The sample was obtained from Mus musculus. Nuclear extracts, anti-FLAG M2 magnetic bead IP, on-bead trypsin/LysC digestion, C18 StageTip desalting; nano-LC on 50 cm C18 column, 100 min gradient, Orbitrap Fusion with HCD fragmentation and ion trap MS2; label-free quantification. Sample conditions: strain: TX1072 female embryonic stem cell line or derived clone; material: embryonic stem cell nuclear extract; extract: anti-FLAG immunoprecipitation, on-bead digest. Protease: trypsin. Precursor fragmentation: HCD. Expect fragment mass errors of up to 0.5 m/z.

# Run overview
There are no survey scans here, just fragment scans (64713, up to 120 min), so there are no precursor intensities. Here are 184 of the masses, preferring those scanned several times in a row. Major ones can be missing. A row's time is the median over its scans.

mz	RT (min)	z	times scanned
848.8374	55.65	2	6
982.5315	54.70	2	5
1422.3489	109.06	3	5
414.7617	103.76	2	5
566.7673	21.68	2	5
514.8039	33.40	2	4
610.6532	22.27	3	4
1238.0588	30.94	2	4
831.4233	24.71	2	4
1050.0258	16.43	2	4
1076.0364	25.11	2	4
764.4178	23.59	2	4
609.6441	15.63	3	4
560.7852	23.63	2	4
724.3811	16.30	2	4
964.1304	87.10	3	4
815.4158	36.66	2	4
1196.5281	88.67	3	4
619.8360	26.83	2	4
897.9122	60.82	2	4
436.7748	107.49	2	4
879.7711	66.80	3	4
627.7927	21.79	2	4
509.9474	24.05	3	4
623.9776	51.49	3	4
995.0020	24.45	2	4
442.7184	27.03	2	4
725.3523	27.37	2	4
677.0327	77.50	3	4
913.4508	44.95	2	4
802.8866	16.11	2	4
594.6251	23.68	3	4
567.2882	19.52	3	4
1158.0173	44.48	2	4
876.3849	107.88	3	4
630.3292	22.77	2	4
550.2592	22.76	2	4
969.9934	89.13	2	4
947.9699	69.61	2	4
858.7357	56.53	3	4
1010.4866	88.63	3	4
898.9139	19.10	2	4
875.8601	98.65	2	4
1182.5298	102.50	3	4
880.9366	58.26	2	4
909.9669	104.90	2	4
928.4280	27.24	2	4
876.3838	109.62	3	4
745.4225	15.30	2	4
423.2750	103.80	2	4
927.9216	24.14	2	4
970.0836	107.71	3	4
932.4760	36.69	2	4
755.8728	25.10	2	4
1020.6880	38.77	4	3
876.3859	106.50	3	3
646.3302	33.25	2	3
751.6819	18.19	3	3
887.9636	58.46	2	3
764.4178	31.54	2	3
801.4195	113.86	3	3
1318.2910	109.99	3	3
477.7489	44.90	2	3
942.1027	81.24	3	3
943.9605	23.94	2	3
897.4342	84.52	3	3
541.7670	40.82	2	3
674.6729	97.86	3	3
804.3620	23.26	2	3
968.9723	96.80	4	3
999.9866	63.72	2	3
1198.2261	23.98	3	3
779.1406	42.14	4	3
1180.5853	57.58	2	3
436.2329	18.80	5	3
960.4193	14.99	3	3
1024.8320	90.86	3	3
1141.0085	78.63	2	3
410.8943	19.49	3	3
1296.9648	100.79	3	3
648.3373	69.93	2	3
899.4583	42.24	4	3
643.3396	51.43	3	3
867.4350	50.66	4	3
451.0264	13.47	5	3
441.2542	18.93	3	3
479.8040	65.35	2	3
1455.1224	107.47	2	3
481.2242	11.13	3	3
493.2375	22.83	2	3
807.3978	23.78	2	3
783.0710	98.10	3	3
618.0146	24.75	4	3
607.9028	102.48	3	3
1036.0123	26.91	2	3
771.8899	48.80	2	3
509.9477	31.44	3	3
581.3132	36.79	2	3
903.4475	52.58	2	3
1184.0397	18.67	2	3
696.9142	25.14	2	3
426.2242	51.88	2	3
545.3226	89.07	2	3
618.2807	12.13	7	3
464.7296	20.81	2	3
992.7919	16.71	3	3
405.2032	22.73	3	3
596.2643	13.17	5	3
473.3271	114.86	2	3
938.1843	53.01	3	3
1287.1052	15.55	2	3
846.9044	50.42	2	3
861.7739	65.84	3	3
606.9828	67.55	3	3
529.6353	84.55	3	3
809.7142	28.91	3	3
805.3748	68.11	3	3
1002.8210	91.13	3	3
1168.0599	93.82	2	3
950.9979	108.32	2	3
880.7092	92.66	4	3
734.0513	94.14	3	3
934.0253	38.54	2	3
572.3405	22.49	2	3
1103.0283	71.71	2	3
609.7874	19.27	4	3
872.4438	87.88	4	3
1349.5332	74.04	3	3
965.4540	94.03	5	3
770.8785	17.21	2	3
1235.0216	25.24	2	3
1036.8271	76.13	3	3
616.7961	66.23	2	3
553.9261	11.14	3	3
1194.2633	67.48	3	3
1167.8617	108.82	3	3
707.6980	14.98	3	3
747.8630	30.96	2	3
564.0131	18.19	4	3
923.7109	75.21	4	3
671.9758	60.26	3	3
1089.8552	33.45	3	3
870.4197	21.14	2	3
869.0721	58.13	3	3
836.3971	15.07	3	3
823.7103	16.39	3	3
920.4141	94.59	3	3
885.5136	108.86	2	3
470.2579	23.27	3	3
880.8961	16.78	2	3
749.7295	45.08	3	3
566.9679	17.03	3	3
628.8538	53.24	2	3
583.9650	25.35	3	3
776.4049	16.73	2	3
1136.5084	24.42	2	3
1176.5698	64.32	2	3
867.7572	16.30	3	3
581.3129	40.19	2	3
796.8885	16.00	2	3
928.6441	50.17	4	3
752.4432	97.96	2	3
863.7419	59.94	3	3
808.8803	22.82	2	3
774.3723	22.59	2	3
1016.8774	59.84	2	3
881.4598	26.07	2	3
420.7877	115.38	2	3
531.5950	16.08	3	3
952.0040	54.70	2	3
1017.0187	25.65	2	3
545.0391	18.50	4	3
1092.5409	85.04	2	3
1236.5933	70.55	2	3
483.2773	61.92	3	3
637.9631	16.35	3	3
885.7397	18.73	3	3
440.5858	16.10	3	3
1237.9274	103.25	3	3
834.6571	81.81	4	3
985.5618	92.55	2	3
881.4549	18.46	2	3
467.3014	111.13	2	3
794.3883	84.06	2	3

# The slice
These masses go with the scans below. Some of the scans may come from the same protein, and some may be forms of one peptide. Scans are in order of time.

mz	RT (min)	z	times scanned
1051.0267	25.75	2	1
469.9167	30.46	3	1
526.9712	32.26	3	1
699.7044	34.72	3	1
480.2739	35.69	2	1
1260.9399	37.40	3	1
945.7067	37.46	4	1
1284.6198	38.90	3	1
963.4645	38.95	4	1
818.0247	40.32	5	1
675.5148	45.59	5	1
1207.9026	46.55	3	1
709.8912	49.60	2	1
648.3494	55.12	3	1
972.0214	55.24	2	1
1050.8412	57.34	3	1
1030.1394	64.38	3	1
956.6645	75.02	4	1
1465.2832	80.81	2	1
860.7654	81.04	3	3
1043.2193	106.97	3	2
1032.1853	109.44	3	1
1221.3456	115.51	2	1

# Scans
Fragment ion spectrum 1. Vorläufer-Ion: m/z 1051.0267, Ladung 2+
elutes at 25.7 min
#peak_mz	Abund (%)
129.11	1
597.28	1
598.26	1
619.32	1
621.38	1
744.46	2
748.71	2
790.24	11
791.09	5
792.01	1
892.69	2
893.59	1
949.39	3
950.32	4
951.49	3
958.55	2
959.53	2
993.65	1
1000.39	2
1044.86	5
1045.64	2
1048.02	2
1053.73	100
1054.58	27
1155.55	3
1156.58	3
Best candidate: unassigned

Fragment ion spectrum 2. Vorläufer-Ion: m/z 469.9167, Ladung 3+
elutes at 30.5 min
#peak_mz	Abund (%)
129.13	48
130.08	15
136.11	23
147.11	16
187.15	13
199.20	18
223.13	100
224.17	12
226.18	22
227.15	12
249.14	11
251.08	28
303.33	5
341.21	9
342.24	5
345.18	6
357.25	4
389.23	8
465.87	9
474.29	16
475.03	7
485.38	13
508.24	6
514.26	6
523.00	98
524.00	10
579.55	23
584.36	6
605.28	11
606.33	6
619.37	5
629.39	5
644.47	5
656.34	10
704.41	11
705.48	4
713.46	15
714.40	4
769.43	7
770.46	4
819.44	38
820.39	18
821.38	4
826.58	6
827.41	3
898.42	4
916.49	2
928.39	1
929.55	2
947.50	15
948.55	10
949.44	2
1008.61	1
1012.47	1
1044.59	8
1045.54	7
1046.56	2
Best candidate: SYIPKDVSEIEK
Estimated confidence: very strong
Competing matches: none in contention
From: NEDD4-binding protein 2-like 2 (N4bp2, F8VQG7)
Annotated peaks: y(1)-H2O = 129.13, immonium Y = 136.11, y(1) = 147.11, a(2) = 223.13, b(2) = 251.08, y(5)²⁺ = 303.33, y(3) = 389.23, y(8)²⁺ = 474.29, y(9)²⁺ = 523.00, y(10)²⁺ = 579.55, y(5) = 605.28, y(6) or b(6) = 704.41, y(7) = 819.44, y(7) isotope = 820.39, y(8)-H2O = 929.55, y(8) = 947.50, y(8) isotope = 948.55, y(9) = 1044.59

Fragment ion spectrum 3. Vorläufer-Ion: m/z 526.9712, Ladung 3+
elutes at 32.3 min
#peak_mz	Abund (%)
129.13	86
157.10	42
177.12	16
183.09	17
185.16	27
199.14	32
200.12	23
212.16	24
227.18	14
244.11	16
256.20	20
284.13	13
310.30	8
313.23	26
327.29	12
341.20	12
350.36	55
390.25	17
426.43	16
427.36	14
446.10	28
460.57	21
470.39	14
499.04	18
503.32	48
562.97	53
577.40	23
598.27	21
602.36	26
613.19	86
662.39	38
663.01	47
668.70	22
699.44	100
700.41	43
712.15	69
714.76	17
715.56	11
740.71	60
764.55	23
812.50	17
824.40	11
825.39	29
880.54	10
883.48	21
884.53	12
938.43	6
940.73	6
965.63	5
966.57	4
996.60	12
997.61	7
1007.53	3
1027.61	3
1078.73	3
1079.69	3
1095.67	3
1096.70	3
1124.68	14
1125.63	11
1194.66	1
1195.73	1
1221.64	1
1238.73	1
Best candidate: GVSPNPSKIPVLSQR
Estimated confidence: very strong
Competing matches: none in contention
From: Tastin (Troap, B7ZNG4)
Annotated peaks: a(2) = 129.13, b(2) = 157.10, b(3) = 244.11, a(4) = 313.23, b(4) = 341.20, y(6)²⁺ = 350.36, y(3) = 390.25, y(12)³⁺ = 446.10, y(4) = 503.32, y(10)²⁺ = 562.97, y(5) = 602.36, y(12)²⁺ = 668.70, y(6) = 699.44, y(6) isotope = 700.41, y(13)²⁺ = 712.15, y(7) = 812.50, b(9) = 880.54, y(8) = 940.73, y(9) = 1027.61, y(10) = 1124.68, y(10) isotope = 1125.63, y(11) = 1238.73

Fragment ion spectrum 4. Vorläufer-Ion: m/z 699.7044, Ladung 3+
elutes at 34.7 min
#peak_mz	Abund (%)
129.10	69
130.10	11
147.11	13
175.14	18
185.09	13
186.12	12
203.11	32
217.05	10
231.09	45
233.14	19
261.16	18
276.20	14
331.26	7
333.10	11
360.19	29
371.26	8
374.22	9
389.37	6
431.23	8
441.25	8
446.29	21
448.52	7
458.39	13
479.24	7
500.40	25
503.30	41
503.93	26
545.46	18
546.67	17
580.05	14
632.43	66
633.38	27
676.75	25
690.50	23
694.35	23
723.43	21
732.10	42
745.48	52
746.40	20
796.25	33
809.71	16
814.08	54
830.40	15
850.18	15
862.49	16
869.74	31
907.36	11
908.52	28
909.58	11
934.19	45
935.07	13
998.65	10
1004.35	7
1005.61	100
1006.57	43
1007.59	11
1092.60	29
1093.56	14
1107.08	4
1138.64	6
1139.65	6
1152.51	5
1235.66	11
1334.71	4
Best candidate: TEEFKQSGGKPYLSVITGR
Estimated confidence: very strong
Competing matches: none in contention
From: NEDD4-binding protein 2-like 2 (N4bp2, F8VQG7)
Annotated peaks: y(1) = 175.14, a(2) = 203.11, b(2) = 231.09, y(3) = 333.10, b(3) = 360.19, y(4) = 446.29, a(4) = 479.24, y(9)²⁺ = 503.30, y(5) = 545.46, y(16)³⁺ = 580.05, y(6) = 632.43, y(6) isotope = 633.38, b(12)²⁺ = 676.75, y(14)²⁺ = 732.10, y(7) = 745.48, y(15)²⁺ = 796.25, y(16)²⁺ = 869.74, b(8) = 907.36, y(8) = 908.52, y(8) isotope = 909.58, y(17)²⁺ = 934.19, y(18)²⁺ = 998.65, y(9) = 1005.61, y(9) isotope = 1006.57, b(10) = 1092.60, b(10) isotope = 1093.56

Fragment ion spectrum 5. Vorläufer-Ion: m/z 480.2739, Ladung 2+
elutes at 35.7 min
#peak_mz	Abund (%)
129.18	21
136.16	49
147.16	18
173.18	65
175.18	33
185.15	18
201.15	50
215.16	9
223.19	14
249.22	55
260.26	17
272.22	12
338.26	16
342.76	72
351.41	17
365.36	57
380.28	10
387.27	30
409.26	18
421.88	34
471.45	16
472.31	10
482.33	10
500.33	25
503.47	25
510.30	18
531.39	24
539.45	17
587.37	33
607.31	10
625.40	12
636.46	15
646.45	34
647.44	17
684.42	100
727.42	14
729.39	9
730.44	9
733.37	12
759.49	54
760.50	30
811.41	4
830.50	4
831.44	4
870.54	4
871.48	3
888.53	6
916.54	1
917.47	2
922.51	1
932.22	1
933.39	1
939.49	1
Best candidate: AELDGTILK
Estimated confidence: very strong
Competing matches: none in contention
From: Paraspeckle component 1 (Pspc1, Q8R326)
Annotated peaks: y(1)-H2O = 129.18, y(1) = 147.16, a(2) = 173.18, b(2) = 201.15, y(2) = 260.26, y(7)²⁺ = 380.28, prec-H2O²⁺ = 471.45, y(5) = 531.39, b(6) = 587.37, y(6) = 646.45, y(6) isotope = 647.44, y(7) = 759.49, y(7) isotope = 760.50, y(8)-H2O = 870.54, y(8) = 888.53

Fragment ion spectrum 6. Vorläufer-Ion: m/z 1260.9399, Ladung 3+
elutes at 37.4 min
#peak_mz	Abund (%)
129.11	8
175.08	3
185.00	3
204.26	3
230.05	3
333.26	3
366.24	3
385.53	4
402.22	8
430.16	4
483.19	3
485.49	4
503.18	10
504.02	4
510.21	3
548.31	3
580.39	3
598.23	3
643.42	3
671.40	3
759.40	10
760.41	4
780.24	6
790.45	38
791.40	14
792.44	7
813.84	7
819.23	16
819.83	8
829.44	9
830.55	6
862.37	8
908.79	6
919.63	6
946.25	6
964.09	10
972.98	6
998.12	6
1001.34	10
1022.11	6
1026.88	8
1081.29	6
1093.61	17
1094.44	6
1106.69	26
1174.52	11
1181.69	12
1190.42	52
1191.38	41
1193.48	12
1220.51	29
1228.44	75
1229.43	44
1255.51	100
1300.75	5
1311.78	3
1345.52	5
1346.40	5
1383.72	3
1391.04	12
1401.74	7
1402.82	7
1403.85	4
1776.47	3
Best candidate: TKGDTPASAGDTLSVPAPAVQHEDTIKTECPNTNEGK via the M+1 peak
Estimated confidence: weak
Competing matches: TKGDTPASAGDTLSVPAPAVQ[Deamidated]HEDTIKTECPNTNEGK - very weak
Deamidation and a 13C precursor both add about 1 Da.
From: a variant or close relative of MICOS complex subunit Mic60 (Immt, Q8CAQ8), if the peptide is right
Annotated peaks under the best match: y(1)-H2O = 129.11, y(2) = 204.26, b(2) = 230.05, y(3) = 333.26, b(4) = 402.22, y(4)-NH3 = 430.16, b(5) = 503.18, b(5) isotope = 504.02, y(5) = 548.31, b(7) = 671.40, y(7) = 759.40, y(7) isotope = 760.41, b(9) = 829.44, b(9) isotope = 830.55, y(8) = 862.37, b(11) = 1001.34, y(18)²⁺ = 1022.11, y(32)³⁺ = 1093.61, y(22)²⁺ = 1190.42, y(11) = 1220.51, b(15)-H2O = 1383.72, b(15) = 1401.74, b(15) isotope = 1402.82

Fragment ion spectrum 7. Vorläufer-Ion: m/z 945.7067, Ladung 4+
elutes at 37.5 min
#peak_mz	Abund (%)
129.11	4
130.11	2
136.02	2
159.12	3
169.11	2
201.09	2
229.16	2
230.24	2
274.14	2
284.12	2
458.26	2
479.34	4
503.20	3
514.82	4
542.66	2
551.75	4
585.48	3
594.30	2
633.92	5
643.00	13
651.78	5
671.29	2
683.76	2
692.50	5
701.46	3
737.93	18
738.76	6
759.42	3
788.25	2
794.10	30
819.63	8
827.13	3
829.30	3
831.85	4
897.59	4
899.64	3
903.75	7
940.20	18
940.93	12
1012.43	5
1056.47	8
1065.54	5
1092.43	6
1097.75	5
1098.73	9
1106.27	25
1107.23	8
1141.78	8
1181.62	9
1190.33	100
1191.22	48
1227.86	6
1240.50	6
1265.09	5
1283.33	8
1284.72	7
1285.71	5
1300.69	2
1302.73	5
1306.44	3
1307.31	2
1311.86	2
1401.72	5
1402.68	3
Best candidate: TKGDTPASAGDTLSVPAPAVQHEDTIKTECPNTNEGK
Estimated confidence: strong
Competing matches: none in contention
From: a variant or close relative of MICOS complex subunit Mic60 (Immt, Q8CAQ8)
Annotated peaks: y(1)-H2O = 129.11, b(5) = 503.20, b(12)²⁺ = 551.75, b(14)-H2O²⁺ = 643.00, b(14)²⁺ = 651.78, b(7) = 671.29, y(20)³⁺ = 737.93, y(7) = 759.42, y(22)³⁺ = 794.10, b(9) = 829.30, y(10) = 1092.43, y(20)²⁺ = 1106.27, y(21)²⁺ = 1141.78, y(22)²⁺ = 1190.33, y(24)²⁺ = 1283.33, b(14) = 1302.73, b(15) = 1401.72, b(15) isotope = 1402.68

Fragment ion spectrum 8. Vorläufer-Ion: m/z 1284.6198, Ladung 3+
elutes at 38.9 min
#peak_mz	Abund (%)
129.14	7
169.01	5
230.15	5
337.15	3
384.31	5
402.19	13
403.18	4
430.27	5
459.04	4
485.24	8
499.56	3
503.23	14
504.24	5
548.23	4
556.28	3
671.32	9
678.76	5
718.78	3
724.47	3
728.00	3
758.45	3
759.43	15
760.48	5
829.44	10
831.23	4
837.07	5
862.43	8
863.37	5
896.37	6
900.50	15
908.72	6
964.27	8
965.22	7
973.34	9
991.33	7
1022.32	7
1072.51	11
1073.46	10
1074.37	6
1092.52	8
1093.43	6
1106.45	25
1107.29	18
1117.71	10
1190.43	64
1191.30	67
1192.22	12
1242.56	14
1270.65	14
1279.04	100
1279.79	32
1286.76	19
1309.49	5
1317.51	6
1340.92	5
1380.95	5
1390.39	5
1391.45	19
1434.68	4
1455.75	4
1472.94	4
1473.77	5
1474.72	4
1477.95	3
Best candidate: TKGDTPASAAGDTLSVPAPAVQHEDTIKTECPNTNEGK via the M+1 peak
Estimated confidence: strong
Competing matches: none in contention
From: a variant or close relative of MICOS complex subunit Mic60 (Immt, Q8CAQ8)
Annotated peaks: y(1)-H2O = 129.14, b(2) = 230.15, b(4)-H2O = 384.31, b(4) = 402.19, b(4) isotope = 403.18, y(4)-NH3 = 430.27, b(5)-H2O = 485.24, b(5) = 503.23, b(5) isotope = 504.24, y(5) = 548.23, b(7) = 671.32, b(8) = 758.45, y(7) = 759.43, y(7) isotope = 760.48, b(9) = 829.44, y(8) = 862.43, y(8) isotope = 863.37, b(10) = 900.50, y(9)-H2O = 973.34, b(12) = 1072.51, y(10) = 1092.52, y(10) isotope = 1093.43, y(20)²⁺ = 1106.45, y(22)²⁺ = 1190.43, b(14) = 1286.76, y(26)²⁺ = 1390.39, y(13) = 1434.68, b(16)-NH3 = 1455.75

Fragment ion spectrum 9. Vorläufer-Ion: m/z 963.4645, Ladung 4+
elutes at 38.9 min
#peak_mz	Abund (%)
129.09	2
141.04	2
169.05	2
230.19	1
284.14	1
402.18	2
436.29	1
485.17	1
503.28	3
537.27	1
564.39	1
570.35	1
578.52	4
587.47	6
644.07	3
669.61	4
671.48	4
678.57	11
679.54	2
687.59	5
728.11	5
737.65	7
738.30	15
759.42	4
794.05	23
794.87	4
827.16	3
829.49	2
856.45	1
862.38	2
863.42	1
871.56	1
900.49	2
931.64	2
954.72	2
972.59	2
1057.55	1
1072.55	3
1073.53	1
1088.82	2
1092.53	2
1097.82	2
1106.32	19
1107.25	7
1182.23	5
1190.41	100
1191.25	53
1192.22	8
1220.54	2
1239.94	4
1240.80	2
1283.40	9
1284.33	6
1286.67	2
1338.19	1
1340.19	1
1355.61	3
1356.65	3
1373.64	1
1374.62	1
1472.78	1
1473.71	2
Best candidate: TKGDTPASAAGDTLSVPAPAVQHEDTIKTECPNTNEGK
Estimated confidence: strong
Competing matches: none in contention
From: a variant or close relative of MICOS complex subunit Mic60 (Immt, Q8CAQ8)
Annotated peaks: y(1)-H2O = 129.09, b(5) = 503.28, b(13)²⁺ = 587.47, b(14)²⁺ = 644.07, b(7) = 671.48, b(15)-H2O²⁺ = 678.57, b(15)²⁺ = 687.59, y(7) = 759.42, y(22)³⁺ = 794.05, y(8) = 862.38, y(8) isotope = 863.42, b(12) = 1072.55, b(12) isotope = 1073.53, y(10) = 1092.53, y(20)²⁺ = 1106.32, y(22)²⁺ = 1190.41, y(23)²⁺ = 1239.94, y(24)²⁺ = 1283.40, b(15)-H2O = 1355.61

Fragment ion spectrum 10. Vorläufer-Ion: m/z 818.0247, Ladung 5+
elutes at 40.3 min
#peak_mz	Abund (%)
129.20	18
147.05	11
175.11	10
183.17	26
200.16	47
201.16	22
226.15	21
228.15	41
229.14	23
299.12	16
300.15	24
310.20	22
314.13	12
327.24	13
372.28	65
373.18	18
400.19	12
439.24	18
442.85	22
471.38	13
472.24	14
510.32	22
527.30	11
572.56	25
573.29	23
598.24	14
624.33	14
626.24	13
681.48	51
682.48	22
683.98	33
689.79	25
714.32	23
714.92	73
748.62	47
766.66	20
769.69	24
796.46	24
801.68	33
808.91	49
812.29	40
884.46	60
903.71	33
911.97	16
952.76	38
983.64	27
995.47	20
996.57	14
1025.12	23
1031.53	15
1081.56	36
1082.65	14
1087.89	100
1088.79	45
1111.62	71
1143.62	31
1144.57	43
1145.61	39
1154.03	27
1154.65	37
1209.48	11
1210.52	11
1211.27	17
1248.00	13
Best candidate: QVVEAVQAPVQERPEAEEERDSLGPEQTSSQPLVPKK via the M+1 peak
Estimated confidence: very strong
Competing matches: none in contention
From: Ladinin-1 (Lad1, P57016)
Annotated peaks: y(1) = 147.05, a(2) = 200.16, b(2) = 228.15, a(3) = 299.12, b(3)-NH3 = 310.20, b(3) = 327.24, y(3) = 372.28, y(3) isotope = 373.18, b(4)-NH3 = 439.24, y(4) = 471.38, b(5)-NH3 = 510.32, b(5) = 527.30, b(6) = 626.24, y(6) = 681.48, y(6) isotope = 682.48, y(14)²⁺ = 748.62, b(14)²⁺ = 766.66, y(24)³⁺ = 884.46, y(9) = 983.64, b(18)²⁺ = 995.47, y(29)³⁺ = 1087.89, y(30)³⁺ = 1111.62, y(31)³⁺ = 1154.03

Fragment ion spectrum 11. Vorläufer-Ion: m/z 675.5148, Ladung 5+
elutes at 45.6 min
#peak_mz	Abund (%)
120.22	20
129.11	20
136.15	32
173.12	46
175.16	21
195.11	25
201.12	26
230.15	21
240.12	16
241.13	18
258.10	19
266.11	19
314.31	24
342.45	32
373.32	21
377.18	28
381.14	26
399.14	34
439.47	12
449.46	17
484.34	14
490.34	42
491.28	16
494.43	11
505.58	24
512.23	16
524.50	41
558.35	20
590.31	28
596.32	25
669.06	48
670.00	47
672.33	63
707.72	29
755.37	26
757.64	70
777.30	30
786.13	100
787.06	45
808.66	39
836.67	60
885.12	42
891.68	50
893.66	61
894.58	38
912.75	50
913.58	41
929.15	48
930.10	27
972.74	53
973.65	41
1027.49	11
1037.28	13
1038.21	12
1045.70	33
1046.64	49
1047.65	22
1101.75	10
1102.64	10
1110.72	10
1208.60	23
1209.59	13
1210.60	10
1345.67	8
Best candidate: QETGIAGHPTYQFSANTGPAHYMTEGHLAMR
Estimated confidence: very strong
Competing matches: none in contention
From: Dual specificity tyrosine-phosphorylation-regulated kinase 1A (Dyrk1a, Q61214)
Annotated peaks: immonium F = 120.22, immonium Y = 136.15, y(1) = 175.16, a(2) = 230.15, b(2)-H2O = 240.12, b(2) = 258.10, y(5)²⁺ = 314.31, y(3) = 377.18, y(4) = 490.34, y(4) isotope = 491.28, y(15)³⁺ = 558.35, y(16)³⁺ = 596.32, prec-H2O⁵⁺ = 672.33, y(13)²⁺ = 757.64, y(14)²⁺ or b(15)-H2O²⁺ = 786.13, y(15)²⁺ = 836.67, b(9) = 891.68, y(16)²⁺ = 893.66, y(17)²⁺ = 929.15, y(18)²⁺ = 972.74, y(19)-H2O²⁺ = 1037.28, y(9) = 1045.70, y(10) = 1208.60, y(10) isotope = 1209.59, y(11) = 1345.67

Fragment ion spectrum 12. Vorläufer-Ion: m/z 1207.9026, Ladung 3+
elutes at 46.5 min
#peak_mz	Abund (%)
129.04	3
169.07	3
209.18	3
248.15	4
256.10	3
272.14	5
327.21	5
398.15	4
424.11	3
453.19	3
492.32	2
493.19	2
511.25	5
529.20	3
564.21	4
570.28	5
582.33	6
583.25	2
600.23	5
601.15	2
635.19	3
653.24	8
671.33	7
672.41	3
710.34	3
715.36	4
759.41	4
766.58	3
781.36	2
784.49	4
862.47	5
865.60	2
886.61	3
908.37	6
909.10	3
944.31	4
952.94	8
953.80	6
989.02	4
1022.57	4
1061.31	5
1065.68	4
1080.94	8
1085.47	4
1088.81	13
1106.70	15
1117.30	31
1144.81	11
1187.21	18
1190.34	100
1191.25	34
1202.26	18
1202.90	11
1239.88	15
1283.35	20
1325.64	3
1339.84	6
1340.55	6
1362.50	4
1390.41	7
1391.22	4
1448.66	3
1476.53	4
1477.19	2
Compared with scan 9, this peptide measures about 229.14 Da lighter. Recurring here: scan 9's y(7), y(8), y(22)²⁺, y(23)²⁺ and y(24)²⁺.
Best candidate: GDTPASAAGDTLSVPAPAVQHEDTIKTECPNTNEGK
Estimated confidence: strong
Competing matches: none in contention
From: a variant or close relative of MICOS complex subunit Mic60 (Immt, Q8CAQ8)
Annotated peaks: b(3)-H2O = 256.10, b(5)-H2O = 424.11, b(6)-H2O = 511.25, b(6) = 529.20, b(7)-H2O = 582.33, b(7)-H2O isotope = 583.25, b(7) = 600.23, b(7) isotope = 601.15, b(8)-H2O = 653.24, b(8) = 671.33, b(8) isotope = 672.41, b(9)-H2O = 710.34, y(7) = 759.41, y(8) = 862.47, y(16)²⁺ = 908.37, b(11) = 944.31, y(33)³⁺ = 1117.30, y(22)²⁺ = 1190.34, y(23)²⁺ = 1239.88, y(24)²⁺ = 1283.35, y(25)²⁺ = 1339.84, b(15) = 1340.55, y(26)²⁺ = 1390.41

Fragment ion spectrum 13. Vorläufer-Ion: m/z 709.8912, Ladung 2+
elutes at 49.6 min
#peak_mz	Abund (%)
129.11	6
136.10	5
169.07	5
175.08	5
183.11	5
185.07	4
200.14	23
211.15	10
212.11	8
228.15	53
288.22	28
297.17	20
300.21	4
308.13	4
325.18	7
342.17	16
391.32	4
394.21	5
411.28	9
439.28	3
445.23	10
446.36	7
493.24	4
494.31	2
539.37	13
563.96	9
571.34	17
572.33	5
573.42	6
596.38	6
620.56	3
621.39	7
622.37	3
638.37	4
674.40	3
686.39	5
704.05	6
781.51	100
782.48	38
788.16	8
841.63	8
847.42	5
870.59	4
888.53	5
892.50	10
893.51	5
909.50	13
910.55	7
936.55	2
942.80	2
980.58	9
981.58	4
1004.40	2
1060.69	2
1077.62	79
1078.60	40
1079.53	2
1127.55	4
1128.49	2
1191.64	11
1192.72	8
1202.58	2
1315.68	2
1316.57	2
Best candidate: NLNPAQPLPADLR
Estimated confidence: very strong
Competing matches: none in contention
From: Immunoglobulin-like domain-containing receptor 1 (Ildr1, Q8CBR1)
Annotated peaks: y(1) = 175.08, a(2) = 200.14, b(2)-NH3 = 211.15, b(2) = 228.15, y(2) = 288.22, b(3)-NH3 = 325.18, b(3) = 342.17, y(7)²⁺ = 391.32, a(4) = 411.28, b(4) = 439.28, b(5)-NH3 = 493.24, y(10)²⁺ = 539.37, y(5) = 571.34, y(5) isotope = 572.33, y(11)²⁺ = 596.38, b(6)-NH3 = 621.39, b(6)-NH3 isotope = 622.37, b(6) = 638.37, y(7) = 781.51, y(7) isotope = 782.48, y(8)-NH3 = 892.50, y(8)-NH3 isotope = 893.51, y(8) = 909.50, y(8) isotope = 910.55, y(9) = 980.58, y(9) isotope = 981.58, y(10)-NH3 = 1060.69, y(10) = 1077.62, y(10) isotope = 1078.60, y(11) = 1191.64, y(11) isotope = 1192.72

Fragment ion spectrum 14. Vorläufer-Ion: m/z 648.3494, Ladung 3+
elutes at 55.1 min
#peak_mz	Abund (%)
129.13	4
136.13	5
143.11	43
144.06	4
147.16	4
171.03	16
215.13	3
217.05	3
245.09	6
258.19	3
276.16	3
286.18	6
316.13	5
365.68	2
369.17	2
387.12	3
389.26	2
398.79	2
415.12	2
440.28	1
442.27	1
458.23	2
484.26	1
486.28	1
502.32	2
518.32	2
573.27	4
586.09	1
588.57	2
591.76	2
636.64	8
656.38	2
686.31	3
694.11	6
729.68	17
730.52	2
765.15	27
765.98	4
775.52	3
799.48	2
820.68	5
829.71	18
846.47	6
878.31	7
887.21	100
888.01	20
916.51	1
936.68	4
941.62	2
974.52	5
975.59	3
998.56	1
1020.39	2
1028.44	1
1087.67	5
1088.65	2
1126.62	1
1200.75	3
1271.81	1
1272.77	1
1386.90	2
Best candidate: AVDEAADALLKAKEELEK
Estimated confidence: very strong
Competing matches: none in contention
From: MICOS complex subunit Mic60 (Immt, Q8CAQ8)
Annotated peaks: y(1)-H2O = 129.13, a(2) = 143.11, y(1) = 147.16, b(2) = 171.03, y(2) = 276.16, b(3) = 286.18, y(3) = 389.26, b(4) = 415.12, b(5) = 486.28, y(4) = 518.32, y(11)²⁺ = 636.64, y(12)²⁺ = 694.11, y(13)²⁺ = 729.68, y(14)²⁺ = 765.15, y(6) = 775.52, y(15)²⁺ = 829.71, y(7) = 846.47, y(16)²⁺ = 887.21, y(17)²⁺ = 936.68, y(8) = 974.52, y(8) isotope = 975.59, y(9) = 1087.67, y(9) isotope = 1088.65, y(10) = 1200.75, y(11) = 1271.81, y(11) isotope = 1272.77, y(12) = 1386.90

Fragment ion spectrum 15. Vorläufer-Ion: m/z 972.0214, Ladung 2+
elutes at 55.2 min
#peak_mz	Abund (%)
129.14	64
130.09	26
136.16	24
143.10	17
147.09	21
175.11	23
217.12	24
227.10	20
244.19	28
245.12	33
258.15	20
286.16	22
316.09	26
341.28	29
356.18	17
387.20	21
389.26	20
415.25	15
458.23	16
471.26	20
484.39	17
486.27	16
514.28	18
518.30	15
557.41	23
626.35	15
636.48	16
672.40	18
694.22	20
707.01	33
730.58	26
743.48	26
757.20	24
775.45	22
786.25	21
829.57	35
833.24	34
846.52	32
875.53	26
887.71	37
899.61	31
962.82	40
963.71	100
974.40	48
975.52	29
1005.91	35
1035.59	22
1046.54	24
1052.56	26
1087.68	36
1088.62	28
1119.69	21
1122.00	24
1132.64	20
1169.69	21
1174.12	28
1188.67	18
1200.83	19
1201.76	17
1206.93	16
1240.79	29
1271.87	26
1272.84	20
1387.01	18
The same neutral mass as scan 14, at another charge and at about the same time. The peaks in common include that scan's y(8), y(9), y(10), y(11), y(11)²⁺, y(12), y(12)²⁺ and y(15)²⁺.
Best candidate: AVDEAADALLKAKEELEK
Estimated confidence: very strong
Competing matches: none in contention
From: MICOS complex subunit Mic60 (Immt, Q8CAQ8)
Annotated peaks: y(1)-H2O = 129.14, a(2) = 143.10, y(1) = 147.09, a(3) or y(2)-H2O = 258.15, b(3) = 286.16, a(4) = 387.20, y(3) = 389.26, b(4) = 415.25, a(5) = 458.23, b(5) = 486.27, y(4) = 518.30, b(6) = 557.41, y(11)²⁺ = 636.48, b(7) = 672.40, y(12)²⁺ = 694.22, b(8) = 743.48, y(6) = 775.45, y(15)²⁺ = 829.57, y(7) = 846.52, prec-H2O²⁺ = 962.82, y(8) = 974.40, y(8) isotope = 975.52, y(9) = 1087.68, y(9) isotope = 1088.62, y(10) = 1200.83, y(10) isotope = 1201.76, y(11) = 1271.87, y(11) isotope = 1272.84, y(12) = 1387.01

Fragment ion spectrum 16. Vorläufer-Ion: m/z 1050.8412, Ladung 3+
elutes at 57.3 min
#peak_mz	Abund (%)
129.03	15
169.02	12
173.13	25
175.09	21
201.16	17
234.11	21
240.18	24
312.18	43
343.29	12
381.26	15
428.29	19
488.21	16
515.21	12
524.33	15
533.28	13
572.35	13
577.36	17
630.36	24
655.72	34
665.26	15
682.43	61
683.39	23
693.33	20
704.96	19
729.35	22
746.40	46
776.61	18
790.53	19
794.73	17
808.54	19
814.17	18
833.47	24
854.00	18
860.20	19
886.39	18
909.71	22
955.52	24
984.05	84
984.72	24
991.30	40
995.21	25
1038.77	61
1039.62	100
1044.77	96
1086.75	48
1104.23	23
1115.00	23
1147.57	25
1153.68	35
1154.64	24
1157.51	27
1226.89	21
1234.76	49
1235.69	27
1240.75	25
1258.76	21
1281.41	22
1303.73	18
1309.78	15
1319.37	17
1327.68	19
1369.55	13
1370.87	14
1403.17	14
Best candidate: SISGTSTSEKPNSMDTANTSPFKVPGFFSK via the M+1 peak
Estimated confidence: strong
Competing matches: none in contention
From: RAS protein activator like 2 (Rasal2, E9PW37)
Annotated peaks: a(2) or b(4)²⁺ = 173.13, b(2) = 201.16, y(2) = 234.11, y(3) = 381.26, b(5)-H2O = 428.29, b(6)-H2O = 515.21, b(6) = 533.28, y(10)²⁺ = 577.36, y(6) = 682.43, y(6) isotope = 683.39, b(23)³⁺ = 790.53, y(8) = 909.71, b(19)²⁺ = 955.52, y(28)³⁺ = 984.05, prec-H2O³⁺ = 1044.77, y(20)²⁺ = 1086.75, y(10) = 1153.68, y(10) isotope = 1154.64, b(24)²⁺ = 1234.76, y(11) = 1240.75, y(23)²⁺ or b(13)-H2O = 1258.76, y(26)²⁺ = 1403.17

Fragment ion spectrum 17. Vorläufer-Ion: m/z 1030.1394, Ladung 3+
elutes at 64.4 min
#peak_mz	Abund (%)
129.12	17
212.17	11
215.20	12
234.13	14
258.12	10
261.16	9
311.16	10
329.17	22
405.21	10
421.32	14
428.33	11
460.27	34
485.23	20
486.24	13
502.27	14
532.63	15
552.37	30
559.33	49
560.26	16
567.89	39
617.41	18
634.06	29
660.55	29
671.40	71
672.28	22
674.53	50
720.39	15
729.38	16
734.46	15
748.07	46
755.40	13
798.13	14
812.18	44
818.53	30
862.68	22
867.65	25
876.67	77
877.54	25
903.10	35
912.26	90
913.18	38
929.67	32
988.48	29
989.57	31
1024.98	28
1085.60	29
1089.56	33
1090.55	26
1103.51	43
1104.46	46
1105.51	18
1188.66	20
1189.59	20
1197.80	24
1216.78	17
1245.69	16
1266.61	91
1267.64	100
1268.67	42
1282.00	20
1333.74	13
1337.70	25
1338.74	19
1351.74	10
Best candidate: ELGDVSHGGHNPFFQEAPSTYFPNPESK
Estimated confidence: strong
Competing matches: none in contention
From: NEDD4-binding protein 2-like 2 (N4bp2, F8VQG7)
Annotated peaks: y(1)-H2O = 129.12, a(2) = 215.20, y(2) = 234.13, y(4) = 460.27, b(11)²⁺ = 552.37, y(11)²⁺ = 634.06, y(6) = 671.40, y(6) isotope = 672.28, b(13)²⁺ = 674.53, b(7)-H2O = 720.39, b(14)²⁺ = 748.07, y(14)²⁺ = 798.13, b(15)²⁺ = 812.18, y(7) = 818.53, b(16)-H2O²⁺ = 867.65, b(16)²⁺ = 876.67, b(17)-H2O²⁺ = 903.10, b(17)²⁺ = 912.26, b(10) = 989.57, b(11)-H2O = 1085.60, b(11) = 1103.51, y(11) = 1266.61, y(12) = 1337.70, y(12) isotope = 1338.74

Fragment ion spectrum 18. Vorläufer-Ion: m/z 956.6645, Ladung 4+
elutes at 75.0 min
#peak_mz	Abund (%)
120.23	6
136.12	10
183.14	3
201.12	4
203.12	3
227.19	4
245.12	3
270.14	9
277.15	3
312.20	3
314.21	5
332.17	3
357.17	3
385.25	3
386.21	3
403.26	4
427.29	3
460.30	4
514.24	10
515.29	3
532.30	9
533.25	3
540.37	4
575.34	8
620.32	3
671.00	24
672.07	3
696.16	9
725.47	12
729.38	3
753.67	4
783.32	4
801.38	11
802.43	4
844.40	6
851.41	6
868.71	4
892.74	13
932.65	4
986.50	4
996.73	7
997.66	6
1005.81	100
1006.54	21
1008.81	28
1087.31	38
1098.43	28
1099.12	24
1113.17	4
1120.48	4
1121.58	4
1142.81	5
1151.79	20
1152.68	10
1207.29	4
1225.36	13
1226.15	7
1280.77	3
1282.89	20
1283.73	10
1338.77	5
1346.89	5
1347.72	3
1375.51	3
Best candidate: EAEDSPGDPSFQDFEYPEYDDYRAEAFLHQQK
Estimated confidence: strong
Competing matches: none in contention
From: NEDD4-binding protein 2-like 2 (N4bp2, F8VQG7)
Annotated peaks: immonium F = 120.23, immonium Y = 136.12, b(2)-H2O = 183.14, b(2) = 201.12, b(3)-H2O = 312.20, y(3)-H2O = 385.25, y(3) = 403.26, b(5)-H2O = 514.24, b(5)-H2O isotope = 515.29, b(5) = 532.30, b(5) isotope = 533.25, y(4) = 540.37, y(16)³⁺ = 671.00, y(11)²⁺ = 696.16, y(17)³⁺ = 725.47, b(8) = 801.38, b(8) isotope = 802.43, y(14)²⁺ or y(21)-NH3³⁺ = 892.74, y(16)²⁺ = 1005.81, y(24)³⁺ = 1008.81, y(17)²⁺ = 1087.31, y(27)³⁺ = 1098.43, y(18)²⁺ = 1151.79, y(19)²⁺ = 1225.36, y(20)²⁺ = 1282.89, y(21)²⁺ = 1346.89, b(13) = 1375.51

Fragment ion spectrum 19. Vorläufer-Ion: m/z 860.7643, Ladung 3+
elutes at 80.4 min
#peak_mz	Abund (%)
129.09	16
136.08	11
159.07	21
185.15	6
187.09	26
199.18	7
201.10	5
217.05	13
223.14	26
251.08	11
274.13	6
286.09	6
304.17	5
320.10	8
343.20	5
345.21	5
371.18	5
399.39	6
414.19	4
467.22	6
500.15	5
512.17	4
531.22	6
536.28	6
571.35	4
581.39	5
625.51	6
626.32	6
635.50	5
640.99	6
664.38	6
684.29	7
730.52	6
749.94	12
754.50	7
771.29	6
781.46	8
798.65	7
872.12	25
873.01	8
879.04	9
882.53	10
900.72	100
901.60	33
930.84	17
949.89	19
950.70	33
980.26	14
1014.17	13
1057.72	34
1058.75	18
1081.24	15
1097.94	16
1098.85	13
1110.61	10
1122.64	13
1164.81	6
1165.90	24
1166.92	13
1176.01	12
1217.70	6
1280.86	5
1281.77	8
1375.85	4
Best candidate: SYSESQVGPFSMGLDLKEIISHR
Estimated confidence: very strong
Competing matches: none in contention
From: NEDD4-binding protein 2-like 2 (N4bp2, F8VQG7)
Annotated peaks: immonium Y = 136.08, a(2) = 223.14, b(2) = 251.08, b(3)-H2O = 320.10, y(3) = 399.39, b(4) = 467.22, y(4) = 512.17, b(5)-H2O = 536.28, y(5) = 625.51, y(11)²⁺ = 640.99, b(6)-H2O = 664.38, y(13)²⁺ = 749.94, y(6) = 754.50, b(7) = 781.46, y(15)²⁺ = 872.12, y(7) = 882.53, y(16)²⁺ = 900.72, y(17)²⁺ = 949.89, y(18)²⁺ = 1014.17, y(19)²⁺ = 1057.72, y(9) = 1110.61, y(21)²⁺ = 1165.90, y(11) = 1280.86

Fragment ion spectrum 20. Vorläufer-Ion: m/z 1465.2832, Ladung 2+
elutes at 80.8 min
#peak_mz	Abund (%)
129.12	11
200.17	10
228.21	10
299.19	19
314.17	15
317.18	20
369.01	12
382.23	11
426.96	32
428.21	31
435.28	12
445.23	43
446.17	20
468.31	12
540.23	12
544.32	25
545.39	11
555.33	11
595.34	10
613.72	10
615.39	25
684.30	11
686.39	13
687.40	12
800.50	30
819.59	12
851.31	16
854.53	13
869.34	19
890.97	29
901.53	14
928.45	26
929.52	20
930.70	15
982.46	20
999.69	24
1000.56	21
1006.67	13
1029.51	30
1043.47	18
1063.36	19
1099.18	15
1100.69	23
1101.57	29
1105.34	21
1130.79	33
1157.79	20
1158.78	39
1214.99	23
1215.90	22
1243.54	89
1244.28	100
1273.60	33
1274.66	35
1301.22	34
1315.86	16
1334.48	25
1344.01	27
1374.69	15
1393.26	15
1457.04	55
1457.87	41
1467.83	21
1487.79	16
Best candidate: SLEDALNRTSSVTLQTITAQNAAVQAVK
Estimated confidence: very strong
Competing matches: none in contention
From: MICOS complex subunit Mic60 (Immt, Q8CAQ8)
Annotated peaks: y(1)-H2O = 129.12, y(2)-H2O = 228.21, y(3)-H2O = 299.19, y(3) = 317.18, y(4) or b(4) = 445.23, y(5) = 544.32, y(5) isotope = 545.39, y(6) = 615.39, y(7) = 686.39, y(8) = 800.50, y(9) = 928.45, y(9) isotope = 929.52, b(9)-H2O = 982.46, y(10) = 999.69, b(9) = 1000.56, y(11) = 1100.69, y(24)²⁺ or b(24)²⁺ = 1243.54, b(12) = 1273.60, b(13) = 1374.69, b(14) = 1487.79

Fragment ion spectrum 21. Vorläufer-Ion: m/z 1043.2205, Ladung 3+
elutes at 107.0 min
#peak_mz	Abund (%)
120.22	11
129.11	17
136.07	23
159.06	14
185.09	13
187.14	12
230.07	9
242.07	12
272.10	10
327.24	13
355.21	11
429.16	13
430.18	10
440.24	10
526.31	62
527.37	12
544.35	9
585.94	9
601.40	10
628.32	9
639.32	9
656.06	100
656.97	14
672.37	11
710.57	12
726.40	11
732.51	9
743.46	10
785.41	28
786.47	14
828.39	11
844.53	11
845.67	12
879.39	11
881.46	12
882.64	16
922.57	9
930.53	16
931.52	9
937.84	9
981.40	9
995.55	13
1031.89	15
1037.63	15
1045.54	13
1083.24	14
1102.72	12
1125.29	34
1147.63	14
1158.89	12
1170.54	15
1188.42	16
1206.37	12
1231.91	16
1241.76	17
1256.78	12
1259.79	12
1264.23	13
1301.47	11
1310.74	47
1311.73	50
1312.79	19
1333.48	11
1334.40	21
Best candidate: ALGILTYLGQSAAEAQTQPPWYQLPPGQK via the M+1 peak
Estimated confidence: strong
Competing matches: none in contention
From: Leukocyte receptor cluster member 1 homolog (Leng1, Q9DB98)
Annotated peaks: y(1)-H2O = 129.11, immonium Y = 136.07, immonium W = 159.06, b(2) = 185.09, b(3) = 242.07, a(4) = 327.24, b(4) = 355.21, y(4) = 429.16, y(5) = 526.31, y(5) isotope = 527.37, y(6) = 639.32, y(11)²⁺ = 656.06, b(7) = 732.51, b(16)-H2O²⁺ = 785.41, y(8) = 930.53, y(8) isotope = 931.52, b(13)-H2O = 1241.76, b(13) = 1259.79, b(24)²⁺ = 1301.47, y(11) = 1310.74

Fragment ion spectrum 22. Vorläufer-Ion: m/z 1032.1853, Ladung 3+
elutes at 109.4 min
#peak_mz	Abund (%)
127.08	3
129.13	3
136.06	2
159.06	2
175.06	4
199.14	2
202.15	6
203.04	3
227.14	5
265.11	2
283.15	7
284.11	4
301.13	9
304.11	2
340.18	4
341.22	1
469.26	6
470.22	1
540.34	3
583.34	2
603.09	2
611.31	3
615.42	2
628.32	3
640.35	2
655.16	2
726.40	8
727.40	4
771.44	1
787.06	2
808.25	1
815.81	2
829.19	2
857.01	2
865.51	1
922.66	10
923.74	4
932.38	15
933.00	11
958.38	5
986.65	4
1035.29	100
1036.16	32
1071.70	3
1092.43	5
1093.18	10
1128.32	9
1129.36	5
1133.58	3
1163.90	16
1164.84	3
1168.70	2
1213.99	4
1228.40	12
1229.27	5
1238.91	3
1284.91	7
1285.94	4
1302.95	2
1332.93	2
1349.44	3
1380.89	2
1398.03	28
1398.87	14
Best candidate: NSVPELEAADPGAPSSGPVDLFRELLEER
Estimated confidence: very strong
Competing matches: none in contention
From: Leukocyte receptor cluster member 1 homolog (Leng1, Q9DB98)
Annotated peaks: y(1) = 175.06, b(2) = 202.15, b(3)-H2O = 283.15, b(3) = 301.13, y(2) = 304.11, b(6) = 640.35, y(16)²⁺ = 922.66, y(26)³⁺ = 932.38, y(18)²⁺ = 986.65, y(19)²⁺ = 1035.29, y(20)²⁺ = 1092.43, y(21)²⁺ = 1128.32, y(22)²⁺ = 1163.90, y(23)²⁺ = 1228.40, y(24)²⁺ = 1284.91, y(25)²⁺ = 1349.44, y(26)²⁺ = 1398.03

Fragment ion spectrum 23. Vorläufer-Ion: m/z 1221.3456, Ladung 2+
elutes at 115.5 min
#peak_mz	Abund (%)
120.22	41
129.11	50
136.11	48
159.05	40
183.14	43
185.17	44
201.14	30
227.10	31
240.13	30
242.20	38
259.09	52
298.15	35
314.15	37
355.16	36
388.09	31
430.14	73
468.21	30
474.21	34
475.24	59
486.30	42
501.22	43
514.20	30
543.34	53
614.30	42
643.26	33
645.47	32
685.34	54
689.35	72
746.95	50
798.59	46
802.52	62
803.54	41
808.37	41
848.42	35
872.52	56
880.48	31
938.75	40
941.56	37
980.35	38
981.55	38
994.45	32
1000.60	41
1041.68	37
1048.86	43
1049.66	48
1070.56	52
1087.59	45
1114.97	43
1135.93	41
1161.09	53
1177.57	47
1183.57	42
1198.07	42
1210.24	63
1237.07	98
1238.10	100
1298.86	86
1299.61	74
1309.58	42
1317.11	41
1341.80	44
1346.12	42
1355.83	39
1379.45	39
Best candidate: unassigned

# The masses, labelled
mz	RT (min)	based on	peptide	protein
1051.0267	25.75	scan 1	unknown	-
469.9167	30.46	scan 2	SYIPKDVSEIEK	N4bp2
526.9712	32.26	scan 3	GVSPNPSKIPVLSQR	Troap
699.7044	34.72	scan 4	TEEFKQSGGKPYLSVITGR	N4bp2
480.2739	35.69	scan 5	AELDGTILK	Pspc1
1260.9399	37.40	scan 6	TKGDTPASAGDTLSVPAPAVQHEDTIKTECPNTNEGK via the M+1 peak (only a guess)	a variant or close relative of Immt, if the peptide is right
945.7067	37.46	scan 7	TKGDTPASAGDTLSVPAPAVQHEDTIKTECPNTNEGK	a variant or close relative of Immt
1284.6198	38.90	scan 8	TKGDTPASAAGDTLSVPAPAVQHEDTIKTECPNTNEGK via the M+1 peak	a variant or close relative of Immt
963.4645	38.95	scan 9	TKGDTPASAAGDTLSVPAPAVQHEDTIKTECPNTNEGK	a variant or close relative of Immt
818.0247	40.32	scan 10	QVVEAVQAPVQERPEAEEERDSLGPEQTSSQPLVPKK via the M+1 peak	Lad1
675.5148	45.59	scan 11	QETGIAGHPTYQFSANTGPAHYMTEGHLAMR	Dyrk1a
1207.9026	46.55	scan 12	GDTPASAAGDTLSVPAPAVQHEDTIKTECPNTNEGK	a variant or close relative of Immt
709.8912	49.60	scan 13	NLNPAQPLPADLR	Ildr1
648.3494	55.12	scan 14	AVDEAADALLKAKEELEK	Immt
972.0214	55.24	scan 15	AVDEAADALLKAKEELEK	Immt
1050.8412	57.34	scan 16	SISGTSTSEKPNSMDTANTSPFKVPGFFSK via the M+1 peak	Rasal2
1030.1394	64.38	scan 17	ELGDVSHGGHNPFFQEAPSTYFPNPESK	N4bp2
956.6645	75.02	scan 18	EAEDSPGDPSFQDFEYPEYDDYRAEAFLHQQK	N4bp2
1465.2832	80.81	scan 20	SLEDALNRTSSVTLQTITAQNAAVQAVK	Immt
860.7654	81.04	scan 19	SYSESQVGPFSMGLDLKEIISHR	N4bp2
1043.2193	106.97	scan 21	ALGILTYLGQSAAEAQTQPPWYQLPPGQK via the M+1 peak	Leng1
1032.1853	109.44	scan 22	NSVPELEAADPGAPSSGPVDLFRELLEER	Leng1
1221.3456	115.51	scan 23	unknown	-

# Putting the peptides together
- Scans 2, 4, 17, 18 and 19: 5 peptides of NEDD4-binding protein 2-like 2 (N4bp2, F8VQG7). These scans cover residues 584-611, 1054-1076, 1168-1179, 1509-1540 and 1621-1639 of its 1678 residues.
- Scans 7, 8, 9, 12, 14, 15 and 20: 5 peptides of MICOS complex subunit Mic60 (Immt, Q8CAQ8) or of its close relatives. Scan 6 may belong here too.
- Scans 21 and 22: 2 peptides of Leukocyte receptor cluster member 1 homolog (Leng1, Q9DB98). These scans cover residues 58-86 and 110-138 of its 261 residues.